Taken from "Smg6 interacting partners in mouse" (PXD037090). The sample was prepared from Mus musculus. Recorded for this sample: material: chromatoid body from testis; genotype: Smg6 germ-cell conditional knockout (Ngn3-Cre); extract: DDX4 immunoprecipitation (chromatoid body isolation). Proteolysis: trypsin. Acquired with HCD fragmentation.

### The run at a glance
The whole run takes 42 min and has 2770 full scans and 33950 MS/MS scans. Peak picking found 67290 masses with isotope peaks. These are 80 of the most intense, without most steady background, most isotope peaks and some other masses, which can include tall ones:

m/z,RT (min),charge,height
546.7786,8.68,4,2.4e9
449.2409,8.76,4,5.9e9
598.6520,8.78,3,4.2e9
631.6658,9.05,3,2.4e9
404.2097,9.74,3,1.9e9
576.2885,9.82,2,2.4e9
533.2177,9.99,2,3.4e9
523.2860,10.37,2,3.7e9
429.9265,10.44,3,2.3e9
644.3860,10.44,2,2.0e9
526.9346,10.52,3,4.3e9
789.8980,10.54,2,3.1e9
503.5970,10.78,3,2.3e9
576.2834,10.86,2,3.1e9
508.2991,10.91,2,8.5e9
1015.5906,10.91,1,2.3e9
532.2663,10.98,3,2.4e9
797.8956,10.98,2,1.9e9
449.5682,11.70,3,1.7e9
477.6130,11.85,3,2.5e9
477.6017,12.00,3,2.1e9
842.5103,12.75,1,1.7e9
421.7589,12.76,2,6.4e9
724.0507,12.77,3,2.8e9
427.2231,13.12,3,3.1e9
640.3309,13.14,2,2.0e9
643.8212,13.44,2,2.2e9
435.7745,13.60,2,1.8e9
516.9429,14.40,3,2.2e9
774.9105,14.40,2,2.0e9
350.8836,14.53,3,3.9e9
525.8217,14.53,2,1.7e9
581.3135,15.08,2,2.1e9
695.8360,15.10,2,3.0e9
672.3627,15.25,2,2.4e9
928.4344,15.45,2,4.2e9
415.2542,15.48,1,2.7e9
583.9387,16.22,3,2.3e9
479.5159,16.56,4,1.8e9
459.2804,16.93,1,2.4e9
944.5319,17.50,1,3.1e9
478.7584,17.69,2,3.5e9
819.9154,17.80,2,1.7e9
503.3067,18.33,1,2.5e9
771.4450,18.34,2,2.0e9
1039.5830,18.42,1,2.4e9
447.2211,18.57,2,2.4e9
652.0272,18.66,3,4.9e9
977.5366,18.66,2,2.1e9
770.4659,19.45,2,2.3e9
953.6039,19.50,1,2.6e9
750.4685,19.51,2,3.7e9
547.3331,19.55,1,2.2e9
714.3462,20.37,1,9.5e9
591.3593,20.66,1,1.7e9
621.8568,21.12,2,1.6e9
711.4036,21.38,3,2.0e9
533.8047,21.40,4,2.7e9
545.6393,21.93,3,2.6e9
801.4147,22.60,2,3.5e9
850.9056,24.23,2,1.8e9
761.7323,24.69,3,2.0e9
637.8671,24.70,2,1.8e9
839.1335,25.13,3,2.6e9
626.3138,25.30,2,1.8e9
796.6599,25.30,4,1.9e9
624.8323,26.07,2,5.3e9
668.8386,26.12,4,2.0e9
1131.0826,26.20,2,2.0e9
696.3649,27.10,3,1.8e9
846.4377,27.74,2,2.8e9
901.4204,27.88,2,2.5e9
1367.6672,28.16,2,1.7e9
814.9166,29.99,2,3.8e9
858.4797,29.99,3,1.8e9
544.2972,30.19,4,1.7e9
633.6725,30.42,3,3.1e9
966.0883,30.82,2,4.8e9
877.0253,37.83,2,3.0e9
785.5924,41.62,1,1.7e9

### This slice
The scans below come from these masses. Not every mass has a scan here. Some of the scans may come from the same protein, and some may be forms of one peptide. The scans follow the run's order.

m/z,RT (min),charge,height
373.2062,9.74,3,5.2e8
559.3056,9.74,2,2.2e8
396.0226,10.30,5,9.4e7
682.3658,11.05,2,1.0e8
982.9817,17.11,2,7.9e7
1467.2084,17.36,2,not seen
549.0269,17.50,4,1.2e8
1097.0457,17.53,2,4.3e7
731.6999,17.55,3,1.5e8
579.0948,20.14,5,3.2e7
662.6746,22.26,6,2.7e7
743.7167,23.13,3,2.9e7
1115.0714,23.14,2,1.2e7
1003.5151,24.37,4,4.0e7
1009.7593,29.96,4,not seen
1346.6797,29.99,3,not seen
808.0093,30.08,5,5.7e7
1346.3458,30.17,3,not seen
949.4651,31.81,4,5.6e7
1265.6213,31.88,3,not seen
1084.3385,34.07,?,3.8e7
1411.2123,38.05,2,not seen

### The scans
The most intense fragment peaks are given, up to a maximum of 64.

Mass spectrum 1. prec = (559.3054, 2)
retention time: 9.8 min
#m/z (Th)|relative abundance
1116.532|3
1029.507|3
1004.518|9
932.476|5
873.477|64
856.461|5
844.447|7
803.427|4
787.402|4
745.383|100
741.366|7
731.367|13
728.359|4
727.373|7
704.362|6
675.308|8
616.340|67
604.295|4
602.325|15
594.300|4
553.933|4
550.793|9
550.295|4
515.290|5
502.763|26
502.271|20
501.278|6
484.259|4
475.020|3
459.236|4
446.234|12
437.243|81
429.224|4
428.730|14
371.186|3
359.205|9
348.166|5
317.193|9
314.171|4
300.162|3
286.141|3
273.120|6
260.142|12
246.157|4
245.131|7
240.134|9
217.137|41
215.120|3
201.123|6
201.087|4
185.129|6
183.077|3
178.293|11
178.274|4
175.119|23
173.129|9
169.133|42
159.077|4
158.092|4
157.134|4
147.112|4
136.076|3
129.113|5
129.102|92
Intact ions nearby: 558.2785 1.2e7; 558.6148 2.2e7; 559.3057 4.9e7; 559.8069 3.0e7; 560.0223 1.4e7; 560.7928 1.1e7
Assigned peaks:
mz,ion
175.119,y1 +R
246.157,y2 +A
317.193,y3 +A
446.234,y4 +E
616.340,y6 +GL
745.383,y7 +E
873.477,y8 +K
437.243,y8++
1004.518,y9 +M
502.763,y9++
245.131,b2 +LM
502.271,b4 +KE
158.092,y1-NH3
727.373,y7-H2O
728.359,y7-NH3
428.730,y8-NH3++
484.259,b4-H2O
217.137,a2
550.295,prec-H2O++
550.793,prec-NH3++
183.077,int EA-H2O
201.087,int EA
260.142,int MK
314.171,int LEA
129.113,imm(R)
Possible peptides:
1. LMKEGLEAAR (99%)
Source protein: Betaine--homocysteine S-methyltransferase 1 (Bhmt, O35490)

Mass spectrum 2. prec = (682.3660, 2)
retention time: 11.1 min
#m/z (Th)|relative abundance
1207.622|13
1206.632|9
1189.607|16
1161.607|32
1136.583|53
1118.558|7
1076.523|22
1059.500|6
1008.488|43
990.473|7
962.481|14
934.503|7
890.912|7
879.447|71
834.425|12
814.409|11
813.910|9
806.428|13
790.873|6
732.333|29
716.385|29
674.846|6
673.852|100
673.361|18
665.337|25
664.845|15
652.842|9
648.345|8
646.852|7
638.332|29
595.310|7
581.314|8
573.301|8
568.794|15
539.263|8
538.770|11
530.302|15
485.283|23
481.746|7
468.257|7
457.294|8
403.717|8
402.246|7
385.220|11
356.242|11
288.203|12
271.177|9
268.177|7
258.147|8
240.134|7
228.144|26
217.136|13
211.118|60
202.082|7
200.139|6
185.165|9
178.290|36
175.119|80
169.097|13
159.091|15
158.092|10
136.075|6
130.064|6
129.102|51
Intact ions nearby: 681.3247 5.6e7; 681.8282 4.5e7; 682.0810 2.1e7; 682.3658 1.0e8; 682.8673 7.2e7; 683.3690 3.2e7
Assigned peaks:
mz,ion
175.119,y1 +R
288.203,y2 +L
402.246,y3 +N
530.302,y4 +Q
716.385,y5 +W
879.447,y6 +Y
1008.488,y7 +E
1136.583,y8 +K
568.794,y8++
646.852,y9++ +R
228.144,b2 +AR
356.242,b3 +K
485.283,b4 +E
648.345,b5 +Y
834.425,b6 +W
962.481,b7 +Q
481.746,b7++
1076.523,b8 +N
538.770,b8++
1189.607,b9 +L
595.310,b9++
158.092,y1-NH3
271.177,y2-NH3
385.220,y3-NH3
990.473,y7-H2O
638.332,y9-NH3++
211.118,b2-NH3
468.257,b4-NH3
1059.500,b8-NH3
806.428,a6
673.361,prec-H2O++
673.852,prec-NH3++
240.134,int KE-H2O
258.147,int KE
136.075,imm(Y)
159.091,imm(W)
Possible peptides:
1. ARKEYWQNLR (99%)
Source protein: Betaine--homocysteine S-methyltransferase 1 (Bhmt, O35490)

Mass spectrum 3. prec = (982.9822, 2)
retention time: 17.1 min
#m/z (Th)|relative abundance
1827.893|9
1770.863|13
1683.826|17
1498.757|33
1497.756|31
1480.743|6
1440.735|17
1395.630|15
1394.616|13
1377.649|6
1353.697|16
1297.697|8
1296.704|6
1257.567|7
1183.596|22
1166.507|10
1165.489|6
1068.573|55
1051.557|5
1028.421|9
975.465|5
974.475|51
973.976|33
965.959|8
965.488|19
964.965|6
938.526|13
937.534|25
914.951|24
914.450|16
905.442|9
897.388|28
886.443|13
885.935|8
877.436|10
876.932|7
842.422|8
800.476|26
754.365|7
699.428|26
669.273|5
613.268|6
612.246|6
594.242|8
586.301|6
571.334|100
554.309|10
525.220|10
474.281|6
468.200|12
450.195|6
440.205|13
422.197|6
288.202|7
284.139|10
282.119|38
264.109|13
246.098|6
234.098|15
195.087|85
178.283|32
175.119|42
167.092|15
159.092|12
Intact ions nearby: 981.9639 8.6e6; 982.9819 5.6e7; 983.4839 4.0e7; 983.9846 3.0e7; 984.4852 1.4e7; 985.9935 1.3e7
Assigned peaks:
mz,ion
175.119,y1 +R
288.202,y2 +I
474.281,y3 +W
571.334,y4 +P
699.428,y5 +K
800.476,y6 +T
937.534,y7 +H
1068.573,y8 +M
1183.596,y9 +D
1353.697,y11 +GL
1440.735,y12 +S
1497.756,y13 +G
1683.826,y14 +W
842.422,y14++
1770.863,y15 +S
885.935,y15++
1827.893,y16 +G
914.450,y16++
195.087,b2 +HG
282.119,b3 +S
468.200,b4 +W
525.220,b5 +G
612.246,b6 +S
669.273,b7 +G
897.388,b9 +LD
1028.421,b10 +M
1165.489,b11 +H
1394.616,b13 +TK
554.309,y4-NH3
1051.557,y8-NH3
1480.743,y13-NH3
876.932,y15-H2O++
905.442,y16-H2O++
264.109,b3-H2O
594.242,b6-H2O
167.092,a2
440.205,a4
973.976,prec-H2O++
974.475,prec-NH3++
284.139,int PW
159.092,imm(W)
877.436,y15-H2O++ isotope
886.443,y15++ isotope
914.951,y16++ isotope
1395.630,b13 isotope
1498.757,y13 isotope
Possible peptides:
1. HGSWGSGLDMHTKPWIR (99%)
Source protein: Betaine--homocysteine S-methyltransferase 1 (Bhmt, O35490)

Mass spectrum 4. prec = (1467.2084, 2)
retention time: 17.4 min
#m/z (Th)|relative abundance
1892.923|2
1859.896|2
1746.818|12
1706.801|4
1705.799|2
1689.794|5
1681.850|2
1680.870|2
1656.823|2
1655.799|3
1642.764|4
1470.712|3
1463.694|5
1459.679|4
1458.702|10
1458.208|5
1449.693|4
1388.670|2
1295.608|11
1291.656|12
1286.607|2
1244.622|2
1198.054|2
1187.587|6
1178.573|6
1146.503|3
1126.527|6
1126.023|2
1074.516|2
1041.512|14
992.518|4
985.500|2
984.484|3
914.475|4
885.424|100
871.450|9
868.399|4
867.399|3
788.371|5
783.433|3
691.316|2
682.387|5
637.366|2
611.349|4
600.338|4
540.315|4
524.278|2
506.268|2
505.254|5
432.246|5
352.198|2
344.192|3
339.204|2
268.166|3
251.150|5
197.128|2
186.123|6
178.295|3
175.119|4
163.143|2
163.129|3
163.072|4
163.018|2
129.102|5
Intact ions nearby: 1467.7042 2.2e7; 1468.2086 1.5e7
Assigned peaks:
mz,ion
175.119,y1 +R
505.254,y4 +C[Carbamidomethyl]AV
691.316,y6 +GE
788.371,y7 +P
885.424,y8 +P
984.484,y9 +V
1041.512,y10 +G
1178.573,y11 +H
1291.656,y12 +L
1463.694,y14 +GD
1689.794,y16 +PE
1746.818,y17 +G
1859.896,y18 +I
1126.527,y21++ +TMC[Carbamidomethyl]
1295.608,y25++
344.192,b4
540.315,b6 +PV
611.349,b7 +A
682.387,b8 +A
783.433,b9 +T
914.475,b10 +M
1074.516,b11 +C[Carbamidomethyl]
1187.587,b12 +I
1244.622,b13 +G
1470.712,b15 +PE
1642.764,b17 +GD
1892.923,b19 +LH
867.399,y8-H2O
868.399,y8-NH3
1388.670,y13-H2O
1458.208,prec-H2O++
1458.702,prec-NH3++
186.123,int GK
197.128,int PV
251.150,int LH
268.166,int PVA
339.204,int PVAA
Possible peptides:
1. ASGKPVAATMC[Carbamidomethyl]IGPEGDLHGVPPGEC[Carbamidomethyl]AVR (99%)
Source protein: Betaine--homocysteine S-methyltransferase 1 (Bhmt, O35490)

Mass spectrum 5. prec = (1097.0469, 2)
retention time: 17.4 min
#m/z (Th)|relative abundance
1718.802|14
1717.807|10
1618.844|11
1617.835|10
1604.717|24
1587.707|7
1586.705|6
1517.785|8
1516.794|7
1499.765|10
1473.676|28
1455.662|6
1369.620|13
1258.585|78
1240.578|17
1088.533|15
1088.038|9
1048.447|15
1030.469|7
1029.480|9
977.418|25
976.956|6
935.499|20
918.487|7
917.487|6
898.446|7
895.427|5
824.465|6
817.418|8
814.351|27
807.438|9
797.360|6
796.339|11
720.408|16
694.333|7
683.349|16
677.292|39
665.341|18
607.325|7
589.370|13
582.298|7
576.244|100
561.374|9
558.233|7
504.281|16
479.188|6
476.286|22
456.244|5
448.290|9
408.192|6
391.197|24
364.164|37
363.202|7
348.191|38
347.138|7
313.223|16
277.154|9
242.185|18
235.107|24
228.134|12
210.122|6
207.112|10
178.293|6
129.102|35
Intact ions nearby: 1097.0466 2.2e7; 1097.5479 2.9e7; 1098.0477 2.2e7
Assigned peaks:
mz,ion
364.164,y3 +C[Carbamidomethyl]GK
479.188,y4 +D
576.244,y5 +P
677.292,y6 +T
814.351,y7 +H
977.418,y8 +Y
1048.447,y9 +A
1258.585,y11 +PL
1473.676,y13 +SQ
1604.717,y14 +M
1717.807,y15 +L
242.185,b2 +LK
313.223,b3 +A
476.286,b4 +Y
589.370,b5 +L
720.408,b6 +M
807.438,b7 +S
935.499,b8 +Q
1516.794,b13
1617.835,b14 +T
129.102,y1-H2O
347.138,y3-NH3
558.233,y5-H2O
796.339,y7-H2O
1240.578,y11-H2O
1369.620,y12-NH3
1455.662,y13-H2O
1586.705,y14-H2O
917.487,b8-H2O
1499.765,b13-NH3
448.290,a4
561.374,a5
1088.038,prec-H2O++
1088.533,prec-NH3++
207.112,int AY-CO
235.107,int AY
277.154,int YL
348.191,int AYL
363.202,int KAY
408.192,int YLM
582.298,int PLAYH
683.349,int PLAYHT
1517.785,b13 isotope
1587.707,y14-H2O isotope
1618.844,b14 isotope
1718.802,y15 isotope
Possible peptides:
1. LKAYLMSQPLAYHTPDC[Carbamidomethyl]GK (99%)
Source protein: Betaine--homocysteine S-methyltransferase 1 (Bhmt, O35490)

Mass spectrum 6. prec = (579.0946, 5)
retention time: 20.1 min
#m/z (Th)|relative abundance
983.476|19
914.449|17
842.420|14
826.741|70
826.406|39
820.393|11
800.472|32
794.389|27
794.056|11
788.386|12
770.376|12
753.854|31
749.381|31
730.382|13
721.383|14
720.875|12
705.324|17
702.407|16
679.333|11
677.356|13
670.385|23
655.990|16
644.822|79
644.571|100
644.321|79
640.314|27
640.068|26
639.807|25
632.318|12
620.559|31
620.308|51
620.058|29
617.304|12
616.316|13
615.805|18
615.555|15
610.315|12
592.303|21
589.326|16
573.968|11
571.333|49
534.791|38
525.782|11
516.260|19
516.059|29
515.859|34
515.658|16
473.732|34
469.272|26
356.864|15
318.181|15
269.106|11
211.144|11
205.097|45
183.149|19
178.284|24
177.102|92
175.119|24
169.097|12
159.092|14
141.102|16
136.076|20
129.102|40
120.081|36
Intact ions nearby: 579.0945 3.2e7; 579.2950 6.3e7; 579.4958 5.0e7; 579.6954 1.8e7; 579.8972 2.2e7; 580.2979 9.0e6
Relative to scan 3, the neutral mass is about 926.49 Da heavier. The peaks in common include scan 3's y1, y4, y6, y14++ and y16++.
Assigned peaks:
mz,ion
175.119,y1 +R
571.333,y4 +PWI
800.472,y6 +TK
469.272,y7++ +H
534.791,y8++ +M
356.864,y8+++
592.303,y9++ +D
677.356,y11++ +GL
720.875,y12++ +S
749.381,y13++ +G
842.420,y14++ +W
914.449,y16++ +GS
770.376,y20+++
794.056,y21+++ +A
826.406,y22+++ +P
515.658,y23^5 +P
205.097,b2 +GF
318.181,b3 +L
525.782,y8-H2O++
177.102,a2
610.315,int PPASEK
120.081,imm(F)
159.092,imm(W)
515.859,y23^5 isotope
516.059,y23^5 2nd isotope
516.260,y23^5 3rd isotope
721.383,y12++ isotope
794.389,y21+++ isotope
826.741,y22+++ isotope
Possible peptides:
1. GFLPPASEKHGSWGSGLDMHTKPWIR (99%)
Source protein: Betaine--homocysteine S-methyltransferase 1 (Bhmt, O35490)

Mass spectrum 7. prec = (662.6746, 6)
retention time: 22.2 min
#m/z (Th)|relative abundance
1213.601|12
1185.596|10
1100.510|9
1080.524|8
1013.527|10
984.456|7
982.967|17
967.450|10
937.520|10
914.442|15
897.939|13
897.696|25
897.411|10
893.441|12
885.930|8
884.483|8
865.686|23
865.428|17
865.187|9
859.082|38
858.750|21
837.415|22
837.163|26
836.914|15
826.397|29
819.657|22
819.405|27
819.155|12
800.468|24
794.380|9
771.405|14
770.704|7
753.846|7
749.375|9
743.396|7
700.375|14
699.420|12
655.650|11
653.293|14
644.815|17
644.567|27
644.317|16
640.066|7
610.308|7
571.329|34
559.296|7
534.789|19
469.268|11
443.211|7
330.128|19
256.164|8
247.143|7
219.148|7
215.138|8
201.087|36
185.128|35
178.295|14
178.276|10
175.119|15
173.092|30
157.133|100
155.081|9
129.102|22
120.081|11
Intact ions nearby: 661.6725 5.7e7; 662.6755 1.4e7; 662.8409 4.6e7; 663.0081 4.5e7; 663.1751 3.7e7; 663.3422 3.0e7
Compared with scan 6, this peptide measures about 1079.57 Da heavier. Shared peaks include that scan's y1, y4, y6, y7++, y8++, y13++, y16++ and y22+++.
Assigned peaks:
mz,ion
175.119,y1 +R
571.329,y4 +PWI
699.420,y5 +K
800.468,y6 +T
937.520,y7 +H
469.268,y7++
534.789,y8++ +M
749.375,y13++
885.930,y15++ +SW
914.442,y16++ +G
982.967,y17++ +H
655.650,y17+++
826.397,y22+++
858.750,y23+++ +P
185.128,b2 +AI
256.164,b3 +A
157.133,a2
330.128,int AEE
443.211,int IAEE
610.308,int PPASEK
120.081,imm(F)
859.082,y23+++ isotope
Possible peptides:
1. AIAEELAPERGFLPPASEKHGSWGSGLDMHTKPWIR (90%)
Source protein: Betaine--homocysteine S-methyltransferase 1 (Bhmt, O35490)

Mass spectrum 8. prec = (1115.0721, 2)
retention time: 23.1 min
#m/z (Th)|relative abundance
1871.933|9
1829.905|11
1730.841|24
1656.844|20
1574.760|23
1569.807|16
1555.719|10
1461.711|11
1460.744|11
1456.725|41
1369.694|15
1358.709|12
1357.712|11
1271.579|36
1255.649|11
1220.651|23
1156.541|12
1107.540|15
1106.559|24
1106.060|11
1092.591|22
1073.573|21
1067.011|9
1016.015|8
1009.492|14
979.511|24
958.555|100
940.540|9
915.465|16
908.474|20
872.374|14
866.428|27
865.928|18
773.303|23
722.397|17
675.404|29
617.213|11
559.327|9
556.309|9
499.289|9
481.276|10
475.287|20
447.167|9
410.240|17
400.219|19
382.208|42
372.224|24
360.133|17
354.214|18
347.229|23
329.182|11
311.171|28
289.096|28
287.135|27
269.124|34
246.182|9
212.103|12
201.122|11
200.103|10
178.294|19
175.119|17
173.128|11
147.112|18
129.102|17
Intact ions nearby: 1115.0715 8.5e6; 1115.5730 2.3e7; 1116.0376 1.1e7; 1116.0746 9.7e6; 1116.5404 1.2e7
Assigned peaks:
mz,ion
147.112,y1 +K
246.182,y2 +V
347.229,y3 +T
475.287,y4 +Q
675.404,y6 +SL
958.555,y9 +PSV
1073.573,y10 +D
1220.651,y11 +F
1357.712,y12 +H
1574.760,y14 +NC
1730.841,y16 +GV
865.928,y16++
1829.905,y17 +V
915.465,y17++
200.103,b3 +AGA
287.135,b4 +S
400.219,b5 +I
499.289,b6 +V
556.309,b7 +G
1009.492,b11
1271.579,b13 +FD
129.102,y1-H2O
940.540,y9-H2O
269.124,b4-H2O
382.208,b5-H2O
481.276,b6-H2O
372.224,a5
1106.060,prec-H2O++
1106.559,prec-NH3++
173.128,int SI-CO
201.122,int SI
311.171,int SLQ-H2O
329.182,int SLQ
866.428,y16++ isotope
1358.709,y12 isotope
Possible peptides:
1. AGASIVGVNCHFDPSVSLQTVK (99%)
Source protein: Betaine--homocysteine S-methyltransferase 1 (Bhmt, O35490)

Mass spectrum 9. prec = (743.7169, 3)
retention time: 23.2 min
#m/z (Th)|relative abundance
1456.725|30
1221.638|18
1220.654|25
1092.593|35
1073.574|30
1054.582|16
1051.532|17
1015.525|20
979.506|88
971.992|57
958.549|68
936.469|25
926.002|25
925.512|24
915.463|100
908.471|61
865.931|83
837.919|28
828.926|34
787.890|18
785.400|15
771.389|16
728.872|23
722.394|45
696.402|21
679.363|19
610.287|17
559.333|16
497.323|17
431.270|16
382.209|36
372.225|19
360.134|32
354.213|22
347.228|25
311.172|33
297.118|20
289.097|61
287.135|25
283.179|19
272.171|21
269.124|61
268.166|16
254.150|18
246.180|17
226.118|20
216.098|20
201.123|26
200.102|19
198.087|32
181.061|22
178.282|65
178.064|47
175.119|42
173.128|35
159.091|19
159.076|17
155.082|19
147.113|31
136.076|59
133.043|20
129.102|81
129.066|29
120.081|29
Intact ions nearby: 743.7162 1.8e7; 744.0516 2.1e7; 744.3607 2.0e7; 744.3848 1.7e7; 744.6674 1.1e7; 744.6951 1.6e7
Same neutral mass as scan 8, at another charge and at about the same time. The peaks in common include scan 8's y1, y2, y3, y9, y10, y11, y16++ and y17++.
Assigned peaks:
mz,ion
147.113,y1 +K
246.180,y2 +V
347.228,y3 +T
958.549,y9
1073.574,y10 +D
1220.654,y11 +F
679.363,y12++ +H
787.890,y14++ +NC
865.931,y16++ +GV
915.463,y17++ +V
971.992,y18++ +I
1015.525,y19++ +S
129.066,b2 +AG
200.102,b3 +A
287.135,b4 +S
129.102,y1-H2O
269.124,b4-H2O
382.209,b5-H2O
198.087,int GAS-H2O
216.098,int GAS
120.081,imm(F)
Possible peptides:
1. AGASIVGVNCHFDPSVSLQTVK (99%)
Source protein: Betaine--homocysteine S-methyltransferase 1 (Bhmt, O35490)

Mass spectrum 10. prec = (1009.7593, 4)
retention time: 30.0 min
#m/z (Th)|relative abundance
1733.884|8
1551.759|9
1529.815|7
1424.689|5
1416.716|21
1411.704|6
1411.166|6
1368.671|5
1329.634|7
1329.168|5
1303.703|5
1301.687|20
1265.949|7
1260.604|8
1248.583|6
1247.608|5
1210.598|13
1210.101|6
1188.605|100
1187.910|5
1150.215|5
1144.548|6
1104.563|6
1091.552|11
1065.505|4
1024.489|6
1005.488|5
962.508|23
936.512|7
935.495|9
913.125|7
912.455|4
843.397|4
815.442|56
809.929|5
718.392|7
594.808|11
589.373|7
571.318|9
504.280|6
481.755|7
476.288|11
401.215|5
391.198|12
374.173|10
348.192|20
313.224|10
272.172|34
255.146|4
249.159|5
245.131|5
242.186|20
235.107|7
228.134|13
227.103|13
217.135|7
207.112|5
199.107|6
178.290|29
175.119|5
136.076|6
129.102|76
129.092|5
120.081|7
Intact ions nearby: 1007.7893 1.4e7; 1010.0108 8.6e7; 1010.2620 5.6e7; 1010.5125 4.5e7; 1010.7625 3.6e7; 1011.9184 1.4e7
Relative to scan 5, the neutral mass is about 1842.93 Da heavier. Shared peaks include scan 5's b2, b3, b4, b5 and b8.
Assigned peaks:
mz,ion
175.119,y1 +R
272.172,y2 +P
401.215,y3 +E
571.318,y5 +GL
718.392,y6 +F
815.442,y7 +P
962.508,y8 +F
481.755,y8++
1091.552,y9 +E
1188.605,y10 +P
594.808,y10++
1301.687,y11 +L
1416.716,y12 +D
1529.815,y13 +I
1733.884,y15 +GF
1210.101,y21++
1260.604,y22++ +T
242.186,b2 +LK
313.224,b3 +A
476.288,b4 +Y
589.373,b5 +L
935.495,b8 +MSQ
912.455,b24+++
1424.689,b25++ +L
255.146,y2-NH3
1005.488,prec-NH3++++
199.107,int TP
207.112,int AY-CO
217.135,int LM-CO
227.103,int PE
235.107,int AY
245.131,int LM
348.192,int AYL
374.173,int PEF
120.081,imm(F)
136.076,imm(Y)
1210.598,y21++ isotope
Possible peptides:
1. LKAYLMSQPLAYHTPDC[Carbamidomethyl]GKQGFIDLPEFPFGLEPR (99%)
Source protein: Betaine--homocysteine S-methyltransferase 1 (Bhmt, O35490)

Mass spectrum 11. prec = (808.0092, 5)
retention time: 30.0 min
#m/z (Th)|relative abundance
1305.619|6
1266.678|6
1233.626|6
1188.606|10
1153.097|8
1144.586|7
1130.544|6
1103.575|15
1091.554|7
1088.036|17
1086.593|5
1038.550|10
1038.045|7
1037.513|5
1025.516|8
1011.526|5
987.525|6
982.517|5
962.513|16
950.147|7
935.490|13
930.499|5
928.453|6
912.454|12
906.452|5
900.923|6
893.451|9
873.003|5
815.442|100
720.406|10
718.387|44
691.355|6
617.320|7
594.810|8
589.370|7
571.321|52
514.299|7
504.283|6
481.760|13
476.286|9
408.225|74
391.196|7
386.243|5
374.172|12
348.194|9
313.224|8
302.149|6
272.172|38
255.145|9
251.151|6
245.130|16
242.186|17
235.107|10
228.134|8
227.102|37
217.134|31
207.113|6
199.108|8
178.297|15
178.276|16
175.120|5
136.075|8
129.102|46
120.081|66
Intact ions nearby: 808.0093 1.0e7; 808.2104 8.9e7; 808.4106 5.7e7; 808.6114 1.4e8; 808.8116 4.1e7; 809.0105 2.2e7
Same neutral mass as scan 10, at another charge and at about the same time. The peaks in common include scan 10's y5, y6, y7, y8, y8++, y9, y10 and y10++.
Assigned peaks:
mz,ion
175.120,y1 +R
272.172,y2 +P
514.299,y4 +LE
571.321,y5 +G
718.387,y6 +F
815.442,y7 +P
408.225,y7++
962.513,y8 +F
481.760,y8++
1091.554,y9 +E
1188.606,y10 +P
594.810,y10++
242.186,b2 +LK
313.224,b3 +A
476.286,b4 +Y
589.370,b5 +L
720.406,b6 +M
935.490,b8 +SQ
1088.036,b19++
912.454,b24+++
950.147,b25+++ +L
1025.516,b27+++ +PE
255.145,y2-NH3
906.452,b16-H2O++
199.108,int TP
207.113,int AY-CO
227.102,int PE
235.107,int AY
245.130,int LM
302.149,int PFG
348.194,int AYL
374.172,int PEF
120.081,imm(F)
136.075,imm(Y)
Possible peptides:
1. LKAYLMSQPLAYHTPDC[Carbamidomethyl]GKQGFIDLPEFPFGLEPR (98%)
Source protein: Betaine--homocysteine S-methyltransferase 1 (Bhmt, O35490)

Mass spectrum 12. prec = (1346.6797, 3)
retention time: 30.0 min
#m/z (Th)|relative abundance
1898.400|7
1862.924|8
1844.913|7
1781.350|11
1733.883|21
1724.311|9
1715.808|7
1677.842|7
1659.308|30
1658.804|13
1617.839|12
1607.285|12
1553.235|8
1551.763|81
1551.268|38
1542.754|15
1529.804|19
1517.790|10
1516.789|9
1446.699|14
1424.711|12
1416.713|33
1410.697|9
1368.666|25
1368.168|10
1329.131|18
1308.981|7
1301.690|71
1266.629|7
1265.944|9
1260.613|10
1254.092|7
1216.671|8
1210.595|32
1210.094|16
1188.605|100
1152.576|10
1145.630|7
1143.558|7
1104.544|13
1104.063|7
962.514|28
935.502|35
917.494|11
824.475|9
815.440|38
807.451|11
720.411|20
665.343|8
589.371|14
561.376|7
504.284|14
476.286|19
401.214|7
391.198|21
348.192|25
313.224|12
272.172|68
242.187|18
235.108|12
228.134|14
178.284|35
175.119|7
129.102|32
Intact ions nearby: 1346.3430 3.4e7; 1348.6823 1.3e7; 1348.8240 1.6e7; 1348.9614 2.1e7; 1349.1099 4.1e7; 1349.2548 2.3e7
Assigned peaks:
mz,ion
175.119,y1 +R
272.172,y2 +P
401.214,y3 +E
815.440,y7
962.514,y8 +F
1188.605,y10 +PE
1301.690,y11 +L
1416.713,y12 +D
1529.804,y13 +I
1733.883,y15 +GF
1104.063,y19++
1210.094,y21++ +PD
1260.613,y22++ +T
1329.131,y23++ +H
1551.268,y27++
1658.804,y29++ +SQ
1724.311,y30++ +M
242.187,b2 +LK
313.224,b3 +A
476.286,b4 +Y
589.371,b5 +L
720.411,b6 +M
807.451,b7 +S
935.502,b8 +Q
1145.630,b10 +PL
1216.671,b11 +A
1516.789,b13 +YH
1617.839,b14 +T
1368.168,b24++
1424.711,b25++ +L
1844.913,y16-NH3
1542.754,y27-NH3++
1715.808,y30-NH3++
917.494,b8-H2O
1143.558,b20-NH3++
561.376,a5
235.108,int AY
348.192,int AYL
1210.595,y21++ isotope
1368.666,b24++ isotope
1517.790,b13 isotope
1551.763,y27++ isotope
1659.308,y29++ isotope
Possible peptides:
1. LKAYLMSQPLAYHTPDC[Carbamidomethyl]GKQGFIDLPEFPFGLEPR via the M+2 peak (99%)
Source protein: Betaine--homocysteine S-methyltransferase 1 (Bhmt, O35490)

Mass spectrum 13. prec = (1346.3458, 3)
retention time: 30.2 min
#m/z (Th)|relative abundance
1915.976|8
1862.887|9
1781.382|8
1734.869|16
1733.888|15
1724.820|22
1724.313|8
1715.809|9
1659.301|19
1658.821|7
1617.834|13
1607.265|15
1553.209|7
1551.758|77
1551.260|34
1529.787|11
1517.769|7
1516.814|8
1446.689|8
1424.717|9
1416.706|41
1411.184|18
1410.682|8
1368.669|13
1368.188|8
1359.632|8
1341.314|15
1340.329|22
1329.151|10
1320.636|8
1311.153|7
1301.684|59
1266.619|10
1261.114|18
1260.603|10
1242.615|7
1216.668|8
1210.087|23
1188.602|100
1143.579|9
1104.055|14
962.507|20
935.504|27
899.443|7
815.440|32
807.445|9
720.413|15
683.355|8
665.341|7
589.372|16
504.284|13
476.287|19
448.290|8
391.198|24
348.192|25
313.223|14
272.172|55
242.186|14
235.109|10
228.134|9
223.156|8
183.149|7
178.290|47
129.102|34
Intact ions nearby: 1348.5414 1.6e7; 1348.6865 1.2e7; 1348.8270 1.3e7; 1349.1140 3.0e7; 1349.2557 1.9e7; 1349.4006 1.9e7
Assigned peaks:
mz,ion
272.172,y2 +PR
815.440,y7
962.507,y8 +F
1188.602,y10 +PE
1301.684,y11 +L
1416.706,y12 +D
1529.787,y13 +I
1733.888,y15 +GF
1104.055,y19++
1210.087,y21++ +PD
1260.603,y22++ +T
1329.151,y23++ +H
1410.682,y24++ +Y
1551.260,y27++ +PLA
1658.821,y29++ +SQ
1724.313,y30++ +M
242.186,b2 +LK
313.223,b3 +A
476.287,b4 +Y
589.372,b5 +L
720.413,b6 +M
807.445,b7 +S
935.504,b8 +Q
1216.668,b11 +PLA
1516.814,b13 +YH
1617.834,b14 +T
1368.188,b24++
1424.717,b25++ +L
1320.636,y23-NH3++
1715.809,y30-NH3++
1359.632,b24-NH3++
1724.820,b30-NH3++
448.290,a4
1340.329,prec-NH3+++
235.109,int AY
348.192,int AYL
683.355,int PLAYHT
1261.114,y22++ isotope
1411.184,y24++ isotope
1551.758,y27++ isotope
Possible peptides:
1. LKAYLMSQPLAYHTPDC[Carbamidomethyl]GKQGFIDLPEFPFGLEPR via the M+1 peak (98%)
Source protein: Betaine--homocysteine S-methyltransferase 1 (Bhmt, O35490)

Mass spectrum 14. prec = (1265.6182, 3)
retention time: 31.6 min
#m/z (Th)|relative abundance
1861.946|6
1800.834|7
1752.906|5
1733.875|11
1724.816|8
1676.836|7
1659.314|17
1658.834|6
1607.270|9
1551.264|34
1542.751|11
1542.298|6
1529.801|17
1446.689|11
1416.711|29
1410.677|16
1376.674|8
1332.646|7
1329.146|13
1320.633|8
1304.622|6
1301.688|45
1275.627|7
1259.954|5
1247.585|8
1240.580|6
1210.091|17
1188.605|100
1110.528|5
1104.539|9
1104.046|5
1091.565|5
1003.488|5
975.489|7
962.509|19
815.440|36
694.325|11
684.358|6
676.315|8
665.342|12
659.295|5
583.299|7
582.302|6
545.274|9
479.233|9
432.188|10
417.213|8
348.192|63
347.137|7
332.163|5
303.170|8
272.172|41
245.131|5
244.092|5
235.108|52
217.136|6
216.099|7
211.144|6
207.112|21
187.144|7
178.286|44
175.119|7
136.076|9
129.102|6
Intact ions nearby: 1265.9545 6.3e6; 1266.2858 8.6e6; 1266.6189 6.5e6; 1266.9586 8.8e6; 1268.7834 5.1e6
Against scan 10, this peptide measures about 241.18 Da lighter. Recurring here: that scan's y7, y8, y10, y11, y12, y13, y15 and y21++. Moved by the same mass: scan 10's b4 to 235.108 (b2 here), b5 to 348.192 (b3 here), b8 to 694.325 (b6 here).
Assigned peaks:
mz,ion
175.119,y1 +R
272.172,y2 +P
815.440,y7
962.509,y8 +F
1188.605,y10 +PE
1301.688,y11 +L
1416.711,y12 +D
1529.801,y13 +I
1733.875,y15 +GF
1861.946,y16 +Q
1104.046,y19++ +C[Carbamidomethyl]GK
1210.091,y21++ +PD
1329.146,y23++ +HT
1410.677,y24++ +Y
1551.264,y27++ +PLA
235.108,b2 +AY
348.192,b3 +L
479.233,b4 +M
694.325,b6 +SQ
975.489,b9 +PLA
1275.627,b11 +YH
1376.674,b12 +T
1247.585,b22++
1320.633,y23-NH3++
1542.751,y27-NH3++
676.315,b6-H2O
207.112,a2
1259.954,prec-NH3+++
211.144,int PL
216.099,int SQ
217.136,int LM-CO
245.131,int LM
332.163,int LMS
347.137,int MSQ
582.302,int PLAYH
136.076,imm(Y)
1104.539,y19++ isotope
Possible peptides:
1. AYLMSQPLAYHTPDC[Carbamidomethyl]GKQGFIDLPEFPFGLEPR (99%)
Source protein: Betaine--homocysteine S-methyltransferase 1 (Bhmt, O35490)

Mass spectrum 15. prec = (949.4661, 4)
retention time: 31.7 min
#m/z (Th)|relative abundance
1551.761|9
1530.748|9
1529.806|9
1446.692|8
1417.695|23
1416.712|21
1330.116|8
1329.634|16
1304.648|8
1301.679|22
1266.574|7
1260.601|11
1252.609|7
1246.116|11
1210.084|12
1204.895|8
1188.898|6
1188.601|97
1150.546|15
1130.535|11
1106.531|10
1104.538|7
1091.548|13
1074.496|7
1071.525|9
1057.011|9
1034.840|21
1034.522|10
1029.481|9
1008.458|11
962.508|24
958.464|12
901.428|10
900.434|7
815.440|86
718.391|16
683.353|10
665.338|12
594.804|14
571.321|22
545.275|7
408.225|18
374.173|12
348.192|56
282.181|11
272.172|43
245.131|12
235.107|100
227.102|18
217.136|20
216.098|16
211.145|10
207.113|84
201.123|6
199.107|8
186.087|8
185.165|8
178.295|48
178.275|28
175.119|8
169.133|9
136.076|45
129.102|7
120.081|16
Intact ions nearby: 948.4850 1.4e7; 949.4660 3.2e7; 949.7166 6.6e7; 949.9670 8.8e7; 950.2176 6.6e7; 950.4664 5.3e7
Same neutral mass as scan 14, at another charge and at about the same time. The peaks in common include scan 14's y2, y7, y8, y10, y11, y12, y13 and y21++.
Assigned peaks:
mz,ion
175.119,y1 +R
272.172,y2 +P
571.321,y5 +GLE
718.391,y6 +F
815.440,y7 +P
408.225,y7++
962.508,y8 +F
1091.548,y9 +E
1188.601,y10 +P
594.804,y10++
1301.679,y11 +L
1416.712,y12 +D
1529.806,y13 +I
1210.084,y21++
1260.601,y22++ +T
1034.522,y27+++
235.107,b2 +AY
348.192,b3 +L
958.464,b9-NH3
207.113,a2
186.087,int QG
199.107,int TP
211.145,int PL
216.098,int SQ
217.136,int LM-CO
227.102,int PE
245.131,int LM
282.181,int PLA
374.173,int PEF
683.353,int PLAYHT
120.081,imm(F)
136.076,imm(Y)
Possible peptides:
1. AYLMSQPLAYHTPDC[Carbamidomethyl]GKQGFIDLPEFPFGLEPR (99%)
Source protein: Betaine--homocysteine S-methyltransferase 1 (Bhmt, O35490)

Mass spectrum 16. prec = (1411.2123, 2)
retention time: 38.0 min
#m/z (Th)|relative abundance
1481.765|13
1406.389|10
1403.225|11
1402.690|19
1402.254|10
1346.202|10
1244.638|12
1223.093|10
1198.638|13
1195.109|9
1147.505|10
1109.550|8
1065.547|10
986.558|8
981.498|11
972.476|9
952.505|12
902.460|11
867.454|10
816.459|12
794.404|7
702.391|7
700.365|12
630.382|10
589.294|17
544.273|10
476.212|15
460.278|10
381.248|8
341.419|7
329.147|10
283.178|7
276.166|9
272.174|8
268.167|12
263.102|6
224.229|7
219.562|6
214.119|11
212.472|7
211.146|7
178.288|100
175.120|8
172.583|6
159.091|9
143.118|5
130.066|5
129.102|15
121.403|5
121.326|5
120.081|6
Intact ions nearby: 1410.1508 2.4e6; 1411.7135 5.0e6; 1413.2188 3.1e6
Assigned peaks:
mz,ion
460.278,y4
630.382,y6 +AV
816.459,y7 +W
986.558,y9 +AV
1244.638,y11 +EE
214.119,b2 +NV
329.147,b3 +D
476.212,b4 +F
589.294,b5 +L
702.391,b6 +I
902.460,b8 +AE
129.102,y1-H2O
1402.690,prec-NH3++
120.081,imm(F)
159.091,imm(W)
Possible peptides:
1. NVDFLIAEYFEHVEEAVWAVEALK (90%)
Source protein: Betaine--homocysteine S-methyltransferase 1 (Bhmt, O35490)

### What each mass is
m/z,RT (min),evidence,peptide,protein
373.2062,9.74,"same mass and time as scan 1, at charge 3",LMKEGLEAAR,Bhmt
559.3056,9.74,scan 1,LMKEGLEAAR,Bhmt
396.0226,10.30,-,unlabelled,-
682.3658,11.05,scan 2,ARKEYWQNLR,Bhmt
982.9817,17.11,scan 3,HGSWGSGLDMHTKPWIR,Bhmt
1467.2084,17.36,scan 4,ASGKPVAATMC[Carbamidomethyl]IGPEGDLHGVPPGEC[Carbamidomethyl]AVR,Bhmt
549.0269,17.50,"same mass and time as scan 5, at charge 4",LKAYLMSQPLAYHTPDC[Carbamidomethyl]GK,Bhmt
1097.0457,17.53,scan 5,LKAYLMSQPLAYHTPDC[Carbamidomethyl]GK,Bhmt
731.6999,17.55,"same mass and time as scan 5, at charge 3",LKAYLMSQPLAYHTPDC[Carbamidomethyl]GK,Bhmt
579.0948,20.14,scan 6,GFLPPASEKHGSWGSGLDMHTKPWIR,Bhmt
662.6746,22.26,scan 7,AIAEELAPERGFLPPASEKHGSWGSGLDMHTKPWIR,Bhmt
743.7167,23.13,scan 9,AGASIVGVNCHFDPSVSLQTVK,Bhmt
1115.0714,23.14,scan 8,AGASIVGVNCHFDPSVSLQTVK,Bhmt
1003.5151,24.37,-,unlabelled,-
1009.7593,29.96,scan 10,LKAYLMSQPLAYHTPDC[Carbamidomethyl]GKQGFIDLPEFPFGLEPR,Bhmt
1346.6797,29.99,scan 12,LKAYLMSQPLAYHTPDC[Carbamidomethyl]GKQGFIDLPEFPFGLEPR via the M+2 peak,Bhmt
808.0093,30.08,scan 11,LKAYLMSQPLAYHTPDC[Carbamidomethyl]GKQGFIDLPEFPFGLEPR,Bhmt
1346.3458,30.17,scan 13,LKAYLMSQPLAYHTPDC[Carbamidomethyl]GKQGFIDLPEFPFGLEPR via the M+1 peak,Bhmt
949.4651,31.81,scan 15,AYLMSQPLAYHTPDC[Carbamidomethyl]GKQGFIDLPEFPFGLEPR,Bhmt
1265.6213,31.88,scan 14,AYLMSQPLAYHTPDC[Carbamidomethyl]GKQGFIDLPEFPFGLEPR,Bhmt
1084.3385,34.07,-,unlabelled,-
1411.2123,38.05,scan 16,NVDFLIAEYFEHVEEAVWAVEALK,Bhmt

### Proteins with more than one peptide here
- Scans 1, 2, 3, 4, 5, 6, 7, 8, 9, 10, 11, 12, 13, 14, 15 and 16: 11 peptides of Betaine--homocysteine S-methyltransferase 1 (Bhmt, O35490). These scans cover residues 152-204, 208-274, 309-344 and 347-356 of its 407 residues.